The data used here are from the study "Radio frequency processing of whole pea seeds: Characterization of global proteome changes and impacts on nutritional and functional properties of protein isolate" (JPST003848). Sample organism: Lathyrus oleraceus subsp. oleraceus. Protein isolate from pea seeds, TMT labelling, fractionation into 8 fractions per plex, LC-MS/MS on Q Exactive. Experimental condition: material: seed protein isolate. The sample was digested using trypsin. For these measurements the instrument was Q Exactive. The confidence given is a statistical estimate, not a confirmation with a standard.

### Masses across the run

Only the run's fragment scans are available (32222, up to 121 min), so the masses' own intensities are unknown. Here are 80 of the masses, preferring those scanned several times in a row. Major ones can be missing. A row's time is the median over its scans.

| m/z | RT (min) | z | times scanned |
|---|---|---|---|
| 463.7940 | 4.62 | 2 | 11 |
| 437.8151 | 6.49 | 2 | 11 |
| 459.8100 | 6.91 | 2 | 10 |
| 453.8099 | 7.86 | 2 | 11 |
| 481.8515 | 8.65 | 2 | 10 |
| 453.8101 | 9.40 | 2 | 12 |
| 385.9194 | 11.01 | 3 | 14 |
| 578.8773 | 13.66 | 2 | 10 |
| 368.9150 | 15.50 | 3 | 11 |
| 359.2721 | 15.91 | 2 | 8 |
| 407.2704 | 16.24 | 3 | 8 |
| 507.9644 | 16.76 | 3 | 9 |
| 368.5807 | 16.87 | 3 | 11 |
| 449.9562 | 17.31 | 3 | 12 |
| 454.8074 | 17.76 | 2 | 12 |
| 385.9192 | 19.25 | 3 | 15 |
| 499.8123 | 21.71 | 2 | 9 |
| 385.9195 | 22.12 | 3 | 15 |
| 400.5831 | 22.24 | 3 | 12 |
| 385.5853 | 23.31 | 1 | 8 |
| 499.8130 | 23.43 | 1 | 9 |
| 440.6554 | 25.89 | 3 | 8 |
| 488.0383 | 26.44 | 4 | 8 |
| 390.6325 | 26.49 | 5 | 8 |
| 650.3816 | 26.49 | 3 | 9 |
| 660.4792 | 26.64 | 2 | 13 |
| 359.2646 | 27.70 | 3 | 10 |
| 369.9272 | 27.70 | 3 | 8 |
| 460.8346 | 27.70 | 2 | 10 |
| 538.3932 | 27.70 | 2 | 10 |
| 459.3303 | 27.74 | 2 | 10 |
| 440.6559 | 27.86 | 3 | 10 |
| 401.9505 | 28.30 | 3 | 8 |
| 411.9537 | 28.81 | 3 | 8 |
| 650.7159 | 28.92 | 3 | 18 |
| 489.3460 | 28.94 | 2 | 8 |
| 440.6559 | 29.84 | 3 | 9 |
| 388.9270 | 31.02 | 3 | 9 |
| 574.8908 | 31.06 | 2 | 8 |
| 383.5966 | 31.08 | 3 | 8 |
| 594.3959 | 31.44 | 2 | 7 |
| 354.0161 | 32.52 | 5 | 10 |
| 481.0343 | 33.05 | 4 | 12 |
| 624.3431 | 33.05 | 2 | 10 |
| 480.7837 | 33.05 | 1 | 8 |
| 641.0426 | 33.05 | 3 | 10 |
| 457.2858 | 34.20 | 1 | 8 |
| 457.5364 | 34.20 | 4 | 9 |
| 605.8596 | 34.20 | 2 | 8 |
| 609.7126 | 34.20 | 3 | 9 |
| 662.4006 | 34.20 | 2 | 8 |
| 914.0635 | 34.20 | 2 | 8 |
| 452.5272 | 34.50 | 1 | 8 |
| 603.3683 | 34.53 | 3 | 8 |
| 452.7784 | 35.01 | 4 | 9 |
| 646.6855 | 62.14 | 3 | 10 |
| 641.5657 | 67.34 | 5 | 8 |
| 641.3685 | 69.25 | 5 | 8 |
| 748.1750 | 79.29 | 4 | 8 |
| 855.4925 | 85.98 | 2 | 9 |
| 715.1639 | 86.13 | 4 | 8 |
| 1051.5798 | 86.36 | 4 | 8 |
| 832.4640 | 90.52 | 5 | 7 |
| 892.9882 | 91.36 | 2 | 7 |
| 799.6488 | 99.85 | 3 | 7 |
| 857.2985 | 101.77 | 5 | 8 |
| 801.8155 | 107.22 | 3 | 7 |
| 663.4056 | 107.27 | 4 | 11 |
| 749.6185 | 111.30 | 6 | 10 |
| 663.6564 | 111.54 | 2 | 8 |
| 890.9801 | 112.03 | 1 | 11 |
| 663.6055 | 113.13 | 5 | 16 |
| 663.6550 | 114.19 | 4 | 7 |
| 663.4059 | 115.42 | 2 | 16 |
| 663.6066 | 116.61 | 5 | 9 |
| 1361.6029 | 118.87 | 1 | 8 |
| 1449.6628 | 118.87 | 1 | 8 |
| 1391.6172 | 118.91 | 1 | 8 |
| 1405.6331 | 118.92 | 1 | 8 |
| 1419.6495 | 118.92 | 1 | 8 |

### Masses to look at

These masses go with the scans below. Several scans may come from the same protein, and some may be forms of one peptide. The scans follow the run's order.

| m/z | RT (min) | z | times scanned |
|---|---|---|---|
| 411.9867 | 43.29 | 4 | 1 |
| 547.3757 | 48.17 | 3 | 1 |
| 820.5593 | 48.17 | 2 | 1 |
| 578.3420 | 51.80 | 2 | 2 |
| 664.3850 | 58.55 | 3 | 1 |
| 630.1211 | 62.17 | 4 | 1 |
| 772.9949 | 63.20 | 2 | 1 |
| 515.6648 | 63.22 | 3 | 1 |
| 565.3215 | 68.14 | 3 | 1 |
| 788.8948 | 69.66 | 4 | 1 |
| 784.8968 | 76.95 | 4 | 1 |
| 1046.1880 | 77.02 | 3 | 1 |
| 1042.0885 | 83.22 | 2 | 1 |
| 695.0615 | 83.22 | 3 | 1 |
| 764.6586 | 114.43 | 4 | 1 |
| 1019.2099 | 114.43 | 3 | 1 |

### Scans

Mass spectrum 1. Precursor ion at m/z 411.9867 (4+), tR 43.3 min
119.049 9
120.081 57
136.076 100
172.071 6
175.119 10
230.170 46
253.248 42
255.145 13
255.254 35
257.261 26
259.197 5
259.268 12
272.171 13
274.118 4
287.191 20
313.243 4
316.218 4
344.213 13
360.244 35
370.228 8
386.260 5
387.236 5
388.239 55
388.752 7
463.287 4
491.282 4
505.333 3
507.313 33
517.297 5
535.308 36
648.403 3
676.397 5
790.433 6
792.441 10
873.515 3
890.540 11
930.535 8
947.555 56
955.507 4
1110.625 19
Peak identities:
175.119  y1
272.171  y2
388.752  y4++
890.540  y5
947.555  y6
1110.625  y7
287.191  b1
388.239  b2
535.308  b3
255.145  y2-NH3
873.515  y5-NH3
930.535  y6-NH3
370.228  b2-H2O
517.297  b3-H2O
259.197  a1
360.244  a2
507.313  a3
172.071  internal GN
505.333  internal FK[TMT6plex]
676.397  internal GNFK[TMT6plex]
120.081  imm F
136.076  imm Y
230.170  tag ion
Candidates:
1) [TMT6plex]-GTFYGNFK[TMT6plex]PR [99%]
Source protein: Alcohol dehydrogenase 1 (KIW84_052486, A0A9D5AHH6)

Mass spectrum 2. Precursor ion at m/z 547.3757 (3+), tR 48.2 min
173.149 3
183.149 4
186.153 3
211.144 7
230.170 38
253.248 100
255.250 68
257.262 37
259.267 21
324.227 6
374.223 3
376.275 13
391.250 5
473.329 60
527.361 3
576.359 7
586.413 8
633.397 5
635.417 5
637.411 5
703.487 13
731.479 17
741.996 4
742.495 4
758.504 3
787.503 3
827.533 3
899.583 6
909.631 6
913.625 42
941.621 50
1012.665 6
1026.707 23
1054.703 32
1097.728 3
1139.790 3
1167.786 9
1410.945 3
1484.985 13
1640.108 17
Peak identities:
376.275  y1
473.329  y2
586.413  y3
909.631  y6
374.223  b2
731.479  b3
941.621  b5
1054.703  b6
1167.786  b7
703.487  a3
913.625  a5
1026.707  a6
1139.790  a7
1640.108  p
324.227  internal PLI
230.170  tag ion
Candidates:
1) [TMT6plex]-SGK[TMT6plex]PLIIPK[TMT6plex] [99%]
Source protein: soluble epoxide hydrolase (KIW84_030575, A0A9D4XSR8)

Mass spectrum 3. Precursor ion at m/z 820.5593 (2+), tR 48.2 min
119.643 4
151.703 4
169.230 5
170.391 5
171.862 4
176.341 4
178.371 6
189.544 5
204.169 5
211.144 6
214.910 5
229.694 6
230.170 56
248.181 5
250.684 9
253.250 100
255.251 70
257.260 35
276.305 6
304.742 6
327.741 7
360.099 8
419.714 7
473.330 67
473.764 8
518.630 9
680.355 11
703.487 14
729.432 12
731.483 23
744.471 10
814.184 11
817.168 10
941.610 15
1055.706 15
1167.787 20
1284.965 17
Peak identities:
473.330  y2
731.483  b3
941.610  b5
1167.787  b7
703.487  a3
230.170  tag ion
Candidates:
1) [TMT6plex]-SGK[TMT6plex]PLIIPK[TMT6plex] [45%]
Source protein: soluble epoxide hydrolase (KIW84_030575, A0A9D4XSR8), if the peptide is right

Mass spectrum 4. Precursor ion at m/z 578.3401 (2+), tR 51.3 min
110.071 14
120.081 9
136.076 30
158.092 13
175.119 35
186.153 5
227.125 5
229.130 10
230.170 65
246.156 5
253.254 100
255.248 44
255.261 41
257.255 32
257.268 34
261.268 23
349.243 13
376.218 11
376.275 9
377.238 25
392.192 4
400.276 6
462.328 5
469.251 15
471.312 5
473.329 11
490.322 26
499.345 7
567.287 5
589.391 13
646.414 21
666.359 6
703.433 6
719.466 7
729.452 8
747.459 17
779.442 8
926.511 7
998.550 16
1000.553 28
Peak identities:
175.119  y1
246.156  y2
567.287  y5
666.359  y6
779.442  y7
377.238  b1
490.322  b2
589.391  b3
646.414  b4
747.459  b5
158.092  y1-NH3
229.130  y2-NH3
392.192  y3-NH3
729.452  b5-H2O
349.243  a1
462.328  a2
719.466  a5
120.081  imm F
136.076  imm Y
230.170  tag ion
Candidates:
1) [TMT6plex]-FLVGTYAR [99%]
Source protein: acetylornithine transaminase (KIW84_034826, A0A9D5B529)

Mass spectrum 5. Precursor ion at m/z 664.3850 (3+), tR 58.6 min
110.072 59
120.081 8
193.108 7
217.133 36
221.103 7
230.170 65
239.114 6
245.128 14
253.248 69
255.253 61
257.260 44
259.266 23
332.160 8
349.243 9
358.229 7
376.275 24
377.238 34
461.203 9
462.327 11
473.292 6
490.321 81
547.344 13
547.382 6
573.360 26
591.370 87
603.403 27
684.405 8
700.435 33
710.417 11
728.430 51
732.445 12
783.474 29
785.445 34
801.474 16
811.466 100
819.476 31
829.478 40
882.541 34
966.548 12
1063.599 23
Peak identities:
376.275  y1
603.403  y3
732.445  y4
819.476  y5
966.548  y6
1063.599  y7
377.238  b1
490.321  b2
591.370  b3
728.430  b4
829.478  b5
473.292  y2-NH3
801.474  y5-H2O
573.360  b3-H2O
710.417  b4-H2O
811.466  b5-H2O
349.243  a1
462.327  a2
700.435  a4
217.133  internal PF-CO
221.103  internal TH-H2O
239.114  internal TH
245.128  internal PF
332.160  internal PFS
461.203  internal PFSE
110.072  imm H
120.081  imm F
230.170  tag ion
Candidates:
1) [TMT6plex]-FITHTVPFSEINK[TMT6plex] [99%]
Source protein: Alcohol dehydrogenase 1 (KIW84_052486, A0A9D5AHH6)

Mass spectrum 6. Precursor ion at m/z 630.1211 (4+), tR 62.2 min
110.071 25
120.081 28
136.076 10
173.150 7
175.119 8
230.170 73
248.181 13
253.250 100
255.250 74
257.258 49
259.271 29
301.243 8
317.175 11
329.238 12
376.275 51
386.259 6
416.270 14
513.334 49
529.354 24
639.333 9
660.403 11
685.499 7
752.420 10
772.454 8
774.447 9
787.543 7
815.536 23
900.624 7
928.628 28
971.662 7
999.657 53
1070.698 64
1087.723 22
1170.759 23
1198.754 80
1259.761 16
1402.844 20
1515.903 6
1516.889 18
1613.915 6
Peak identities:
376.275  y1
513.334  y2
660.403  y3
774.447  y4
329.238  b1
815.536  b3
928.628  b4
999.657  b5
1070.698  b6
1198.754  b7
1402.844  b9
1516.889  b10
1613.915  b11-NH3
301.243  a1
787.543  a3
900.624  a4
971.662  a5
1170.759  a7
110.071  imm H
120.081  imm F
230.170  tag ion
Candidates:
1) [TMT6plex]-VK[TMT6plex]ELAAQFGNNLNFHK[TMT6plex] [99%]
Source protein: UDP-glucose 4-epimerase (KIW84_025439, A0A9D5BDK5)

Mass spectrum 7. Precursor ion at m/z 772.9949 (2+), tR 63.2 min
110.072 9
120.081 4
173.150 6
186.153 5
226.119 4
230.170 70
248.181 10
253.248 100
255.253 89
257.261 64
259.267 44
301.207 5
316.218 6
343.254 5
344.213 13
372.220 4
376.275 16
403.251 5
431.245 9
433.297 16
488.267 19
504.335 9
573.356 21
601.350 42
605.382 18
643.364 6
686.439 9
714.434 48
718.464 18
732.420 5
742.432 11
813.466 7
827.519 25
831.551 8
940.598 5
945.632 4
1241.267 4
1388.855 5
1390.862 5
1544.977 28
Peak identities:
376.275  y1
433.297  y2
504.335  y3
605.382  y4
718.464  y5
831.551  y6
344.213  b1
431.245  b2
488.267  b3
601.350  b4
714.434  b5
827.519  b6
940.598  b7
316.218  a1
403.251  a2
573.356  a4
686.439  a5
1544.977  p
230.170  tag ion
Candidates:
1) [TMT6plex]-NSGLLILTAGK[TMT6plex] [99%]
Source protein: acetylornithine transaminase (KIW84_034826, A0A9D5B529)

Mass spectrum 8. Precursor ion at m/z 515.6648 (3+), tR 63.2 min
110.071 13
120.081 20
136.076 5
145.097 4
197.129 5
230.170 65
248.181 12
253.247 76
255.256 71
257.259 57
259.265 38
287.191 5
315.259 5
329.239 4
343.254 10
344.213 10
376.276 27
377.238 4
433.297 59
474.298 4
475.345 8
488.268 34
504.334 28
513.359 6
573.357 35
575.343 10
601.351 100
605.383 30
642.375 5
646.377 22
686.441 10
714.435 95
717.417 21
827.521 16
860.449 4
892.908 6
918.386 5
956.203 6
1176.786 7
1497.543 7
Same neutral mass as scan 7, at another charge and at about the same time. Recurring here: that scan's b3, b4, b5, b6, y1, y2, y3 and y4.
Peak identities:
376.276  y1
433.297  y2
504.334  y3
605.383  y4
344.213  b1
488.268  b3
601.351  b4
714.435  b5
827.521  b6
573.357  a4
686.441  a5
230.170  tag ion
Candidates:
1) [TMT6plex]-NSGLLILTAGK[TMT6plex] [99%]
Source protein: acetylornithine transaminase (KIW84_034826, A0A9D5B529)

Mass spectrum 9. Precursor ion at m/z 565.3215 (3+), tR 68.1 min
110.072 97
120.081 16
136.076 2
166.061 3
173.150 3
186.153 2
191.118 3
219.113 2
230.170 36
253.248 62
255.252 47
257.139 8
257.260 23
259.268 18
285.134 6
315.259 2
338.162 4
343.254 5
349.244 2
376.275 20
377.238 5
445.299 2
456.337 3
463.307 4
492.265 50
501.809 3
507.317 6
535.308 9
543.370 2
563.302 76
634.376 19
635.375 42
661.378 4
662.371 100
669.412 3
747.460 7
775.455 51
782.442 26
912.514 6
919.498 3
Peak identities:
376.275  y1
507.317  y2
635.375  y4
782.442  y5
919.498  y6
377.238  b1
492.265  b2
563.302  b3
662.371  b4
775.455  b5
912.514  b6
349.244  a1
535.308  a3
634.376  a4
747.460  a5
191.118  internal FA-CO
219.113  internal FA
257.139  internal HF-CO
285.134  internal HF
110.072  imm H
120.081  imm F
230.170  tag ion
Candidates:
1) [TMT6plex]-FDAVIHFAGMK[TMT6plex] [99%]
Source protein: UDP-glucose 4-epimerase (KIW84_025439, A0A9D5BDK5)

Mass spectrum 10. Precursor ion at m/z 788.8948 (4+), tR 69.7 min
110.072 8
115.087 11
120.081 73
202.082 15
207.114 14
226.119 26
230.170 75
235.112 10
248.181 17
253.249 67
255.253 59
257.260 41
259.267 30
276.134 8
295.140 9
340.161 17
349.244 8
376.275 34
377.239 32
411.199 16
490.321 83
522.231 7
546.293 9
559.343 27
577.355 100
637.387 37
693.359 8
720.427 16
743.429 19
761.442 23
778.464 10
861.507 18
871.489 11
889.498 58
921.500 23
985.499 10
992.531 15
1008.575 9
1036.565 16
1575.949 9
Peak identities:
376.275  y1
637.387  y3
985.499  y6
377.239  b1
490.321  b2
577.355  b3
761.442  b5
889.498  b6
1036.565  b7
720.427  y4-CH4SO
921.500  y6-CH4SO
992.531  y7-CH4SO
559.343  b3-H2O
743.429  b5-H2O
871.489  b6-H2O
349.244  a1
861.507  a6
1008.575  a7
202.082  internal SN
226.119  internal QP
276.134  internal QF
340.161  internal PQN
411.199  internal PQNA
120.081  imm F
230.170  tag ion
Candidates:
1) [TMT6plex]-FLSPSQFSNSSFQPQNAASNM[Oxidation]FNK[TMT6plex] [90%]
Source protein: UDP-glucose 4-epimerase (KIW84_025439, A0A9D5BDK5)

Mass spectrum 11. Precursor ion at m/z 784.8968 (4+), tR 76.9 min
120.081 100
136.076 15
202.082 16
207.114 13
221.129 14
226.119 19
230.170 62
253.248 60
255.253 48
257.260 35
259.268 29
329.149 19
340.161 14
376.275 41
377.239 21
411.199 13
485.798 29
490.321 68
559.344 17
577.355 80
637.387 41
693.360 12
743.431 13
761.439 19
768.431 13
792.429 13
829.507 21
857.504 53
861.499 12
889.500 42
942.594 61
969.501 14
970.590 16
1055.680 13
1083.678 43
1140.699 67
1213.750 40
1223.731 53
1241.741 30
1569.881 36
Compared with scan 10, this peptide measures about 15.99 Da lighter. The peaks in common include scan 10's b1, b2, b3, b5, b6, y1 and y3. Moved by the same mass: scan 10's y6 to 969.501.
Peak identities:
376.275  y1
637.387  y3
768.431  y4
969.501  y6
377.239  b1
490.321  b2
577.355  b3
761.439  b5
889.500  b6
559.344  b3-H2O
743.431  b5-H2O
861.499  a6
340.161  internal PQN
411.199  internal PQNA
120.081  imm F
230.170  tag ion
Candidates:
1) [TMT6plex]-FLSPSQFSNSSFQPQNAASNMFNK[TMT6plex] [90%]
Source protein: UDP-glucose 4-epimerase (KIW84_025439, A0A9D5BDK5)
Probably mixed in: [TMT6plex]-RSPLSSILGTFY, 2+, precursor 785.45. Ions: y2 329.149, b6 857.504, b7 970.590, b8 1083.678, b9 1140.699, b10 1241.741

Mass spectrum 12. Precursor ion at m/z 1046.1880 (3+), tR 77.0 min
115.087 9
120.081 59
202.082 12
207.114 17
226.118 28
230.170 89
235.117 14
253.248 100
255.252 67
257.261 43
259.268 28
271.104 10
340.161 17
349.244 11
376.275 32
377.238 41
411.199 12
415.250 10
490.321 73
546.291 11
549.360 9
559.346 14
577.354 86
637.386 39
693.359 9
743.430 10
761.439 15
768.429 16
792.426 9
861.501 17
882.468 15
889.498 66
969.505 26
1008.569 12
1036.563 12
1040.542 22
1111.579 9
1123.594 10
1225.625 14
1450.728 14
The same neutral mass as scan 11, at another charge and at about the same time. The peaks in common include that scan's b2, b3, b5, b6, y1, y3, y4 and y6.
Peak identities:
376.275  y1
637.386  y3
768.429  y4
882.468  y5
969.505  y6
1040.542  y7
1111.579  y8
1225.625  y9
1450.728  y11
377.238  b1
490.321  b2
577.354  b3
761.439  b5
889.498  b6
1036.563  b7
1123.594  b8
559.346  b3-H2O
743.430  b5-H2O
349.244  a1
549.360  a3
861.501  a6
1008.569  a7
202.082  internal SN
226.118  internal QP
340.161  internal PQN
411.199  internal PQNA
120.081  imm F
230.170  tag ion
Candidates:
1) [TMT6plex]-FLSPSQFSNSSFQPQNAASNMFNK[TMT6plex] [99%]
Source protein: UDP-glucose 4-epimerase (KIW84_025439, A0A9D5BDK5)

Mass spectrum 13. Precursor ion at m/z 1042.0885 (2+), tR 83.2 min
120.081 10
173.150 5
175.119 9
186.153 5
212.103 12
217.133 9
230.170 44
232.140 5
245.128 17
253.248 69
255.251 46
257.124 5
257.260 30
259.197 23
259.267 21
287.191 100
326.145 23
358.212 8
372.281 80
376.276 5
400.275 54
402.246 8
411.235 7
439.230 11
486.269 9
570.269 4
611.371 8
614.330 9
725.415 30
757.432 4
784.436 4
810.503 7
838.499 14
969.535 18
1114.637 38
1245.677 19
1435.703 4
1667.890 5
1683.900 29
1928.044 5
Peak identities:
175.119  y1
232.140  y2
402.246  y4
757.432  y7
1114.637  y10
1245.677  y11
1683.900  y15
287.191  b1
400.275  b2
611.371  b4
725.415  b5
838.499  b6
969.535  b7
259.197  a1
372.281  a2
810.503  a6
212.103  internal PN
217.133  internal PF-CO
245.128  internal PF
257.124  internal QQ
326.145  internal PNN
358.212  internal PFI
439.230  internal IPNN
486.269  internal PFIQ
570.269  internal PNNLM
614.330  internal PFIQQ
120.081  imm F
230.170  tag ion
Candidates:
1) [TMT6plex]-GIPNNLMPFIQQVAVGR [99%]
Source protein: UDP-glucose 4-epimerase (KIW84_025439, A0A9D5BDK5)

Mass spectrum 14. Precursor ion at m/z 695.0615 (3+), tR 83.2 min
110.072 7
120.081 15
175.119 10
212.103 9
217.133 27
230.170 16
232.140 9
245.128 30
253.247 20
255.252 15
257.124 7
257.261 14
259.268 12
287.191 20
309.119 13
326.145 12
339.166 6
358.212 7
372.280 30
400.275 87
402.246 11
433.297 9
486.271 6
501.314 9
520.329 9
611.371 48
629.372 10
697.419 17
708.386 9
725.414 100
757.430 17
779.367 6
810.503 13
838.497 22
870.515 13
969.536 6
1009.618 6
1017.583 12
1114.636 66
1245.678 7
Same neutral mass as scan 13, at another charge and at about the same time. The peaks in common include scan 13's b6, b7, y1, y2, y4, y7, y10 and y11.
Peak identities:
175.119  y1
232.140  y2
402.246  y4
501.314  y5
629.372  y6
757.430  y7
870.515  y8
1017.583  y9
1114.636  y10
1245.678  y11
287.191  b1
400.275  b2
611.371  b4
725.414  b5
838.497  b6
969.536  b7
708.386  b5-NH3
372.280  a2
697.419  a5
810.503  a6
212.103  internal PN
217.133  internal PF-CO
245.128  internal PF
257.124  internal QQ
326.145  internal PNN
358.212  internal PFI
486.271  internal PFIQ
120.081  imm F
230.170  tag ion
Candidates:
1) [TMT6plex]-GIPNNLMPFIQQVAVGR [99%]
Source protein: UDP-glucose 4-epimerase (KIW84_025439, A0A9D5BDK5)

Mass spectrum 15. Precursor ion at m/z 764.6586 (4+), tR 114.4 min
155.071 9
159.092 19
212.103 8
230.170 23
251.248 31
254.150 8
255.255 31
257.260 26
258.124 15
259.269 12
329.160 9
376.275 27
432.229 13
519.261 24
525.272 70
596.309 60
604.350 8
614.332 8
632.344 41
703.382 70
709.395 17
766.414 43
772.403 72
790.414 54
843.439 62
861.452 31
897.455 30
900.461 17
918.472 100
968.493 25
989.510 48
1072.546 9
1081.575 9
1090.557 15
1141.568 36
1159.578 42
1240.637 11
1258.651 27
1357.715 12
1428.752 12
Peak identities:
376.275  y1
525.272  y2
596.309  y3
709.395  y4
766.414  y5
897.455  y6
968.493  y7
1081.575  y8
432.229  b2
519.261  b3
632.344  b4
703.382  b5
790.414  b6
861.452  b7
918.472  b8
989.510  b9
1090.557  b10
614.332  b4-H2O
772.403  b6-H2O
843.439  b7-H2O
900.461  b8-H2O
1072.546  b10-H2O
1159.578  b11-H2O
1258.651  b12-H2O
1357.715  b13-H2O
1428.752  b14-H2O
604.350  a4
258.124  internal AW
329.160  internal AWA
159.092  imm W
230.170  tag ion
Candidates:
1) [+229.1629]-SDSLASAGATSVVAWAVTALAMGLAC[+45.9877]K[+229.1629] [90%]
Source protein: Uncharacterized protein (KIW84_064889, A0A9D4WDY2)

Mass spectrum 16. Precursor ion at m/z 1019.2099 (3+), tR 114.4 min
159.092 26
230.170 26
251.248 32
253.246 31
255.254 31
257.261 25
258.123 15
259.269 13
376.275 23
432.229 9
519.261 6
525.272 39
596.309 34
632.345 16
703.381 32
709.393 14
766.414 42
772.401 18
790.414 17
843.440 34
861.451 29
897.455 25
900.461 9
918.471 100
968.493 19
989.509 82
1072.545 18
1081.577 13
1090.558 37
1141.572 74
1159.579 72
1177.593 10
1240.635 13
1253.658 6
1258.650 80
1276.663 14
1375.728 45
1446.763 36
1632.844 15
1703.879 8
The same neutral mass as scan 15, in a different charge state and at about the same time. Recurring here: that scan's y1, y2, y3, y4, y5, y6, y7 and y8.
Peak identities:
376.275  y1
525.272  y2
596.309  y3
709.393  y4
766.414  y5
897.455  y6
968.493  y7
1081.577  y8
1253.658  y10
432.229  b2
519.261  b3
632.345  b4
703.381  b5
790.414  b6
861.451  b7
918.471  b8
989.509  b9
1090.558  b10
1177.593  b11
1276.663  b12
1375.728  b13
1446.763  b14
1632.844  b15
1703.879  b16
772.401  b6-H2O
843.440  b7-H2O
900.461  b8-H2O
1072.545  b10-H2O
1159.579  b11-H2O
1258.650  b12-H2O
258.123  internal AW
159.092  imm W
230.170  tag ion
Candidates:
1) [+229.1629]-SDSLASAGATSVVAWAVTALAMGLAC[+45.9877]K[+229.1629] [90%]
Source protein: Uncharacterized protein (KIW84_064889, A0A9D4WDY2)

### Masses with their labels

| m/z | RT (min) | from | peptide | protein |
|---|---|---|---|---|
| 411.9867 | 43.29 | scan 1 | [TMT6plex]-GTFYGNFK[TMT6plex]PR | Alcohol dehydrogenase 1 (A0A9D5AHH6) |
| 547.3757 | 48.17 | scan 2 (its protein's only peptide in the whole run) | [TMT6plex]-SGK[TMT6plex]PLIIPK[TMT6plex] | soluble epoxide hydrolase (A0A9D4XSR8) (rests on one peptide) |
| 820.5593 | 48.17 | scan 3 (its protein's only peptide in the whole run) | [TMT6plex]-SGK[TMT6plex]PLIIPK[TMT6plex] (only a guess) | soluble epoxide hydrolase (A0A9D4XSR8), if the peptide is right (rests on one peptide) |
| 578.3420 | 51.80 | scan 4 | [TMT6plex]-FLVGTYAR | acetylornithine transaminase (A0A9D5B529) |
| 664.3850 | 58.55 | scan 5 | [TMT6plex]-FITHTVPFSEINK[TMT6plex] | Alcohol dehydrogenase 1 (A0A9D5AHH6) |
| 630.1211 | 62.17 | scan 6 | [TMT6plex]-VK[TMT6plex]ELAAQFGNNLNFHK[TMT6plex] | UDP-glucose 4-epimerase (A0A9D5BDK5) |
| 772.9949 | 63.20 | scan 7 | [TMT6plex]-NSGLLILTAGK[TMT6plex] | acetylornithine transaminase (A0A9D5B529) |
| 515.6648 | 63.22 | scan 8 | [TMT6plex]-NSGLLILTAGK[TMT6plex] | acetylornithine transaminase (A0A9D5B529) |
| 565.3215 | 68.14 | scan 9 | [TMT6plex]-FDAVIHFAGMK[TMT6plex] | UDP-glucose 4-epimerase (A0A9D5BDK5) |
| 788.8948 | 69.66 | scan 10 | [TMT6plex]-FLSPSQFSNSSFQPQNAASNM[Oxidation]FNK[TMT6plex] | UDP-glucose 4-epimerase (A0A9D5BDK5) |
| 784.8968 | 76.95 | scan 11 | [TMT6plex]-FLSPSQFSNSSFQPQNAASNMFNK[TMT6plex] | UDP-glucose 4-epimerase (A0A9D5BDK5) |
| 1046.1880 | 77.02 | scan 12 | [TMT6plex]-FLSPSQFSNSSFQPQNAASNMFNK[TMT6plex] | UDP-glucose 4-epimerase (A0A9D5BDK5) |
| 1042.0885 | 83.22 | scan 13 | [TMT6plex]-GIPNNLMPFIQQVAVGR | UDP-glucose 4-epimerase (A0A9D5BDK5) |
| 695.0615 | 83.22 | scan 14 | [TMT6plex]-GIPNNLMPFIQQVAVGR | UDP-glucose 4-epimerase (A0A9D5BDK5) |
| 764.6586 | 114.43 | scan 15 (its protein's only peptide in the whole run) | [+229.1629]-SDSLASAGATSVVAWAVTALAMGLAC[+45.9877]K[+229.1629] | Uncharacterized protein (A0A9D4WDY2) (rests on one peptide) |
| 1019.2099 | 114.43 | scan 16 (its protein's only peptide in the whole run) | [+229.1629]-SDSLASAGATSVVAWAVTALAMGLAC[+45.9877]K[+229.1629] | Uncharacterized protein (A0A9D4WDY2) (rests on one peptide) |

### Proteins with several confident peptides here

- Scans 1 and 5: 2 peptides of Alcohol dehydrogenase 1 (KIW84_052486, A0A9D5AHH6). These scans cover residues 321-330 and 350-362 of its 381 residues.
- Scans 4, 7 and 8: 2 peptides of acetylornithine transaminase (KIW84_034826, A0A9D5B529). These scans cover residues 75-82 and 422-432 of its 469 residues.
- Scans 6, 9, 10, 11, 12, 13 and 14: 4 peptides of UDP-glucose 4-epimerase (KIW84_025439, A0A9D5BDK5). These scans cover residues 21-44, 87-102, 120-130 and 240-256 of its 389 residues.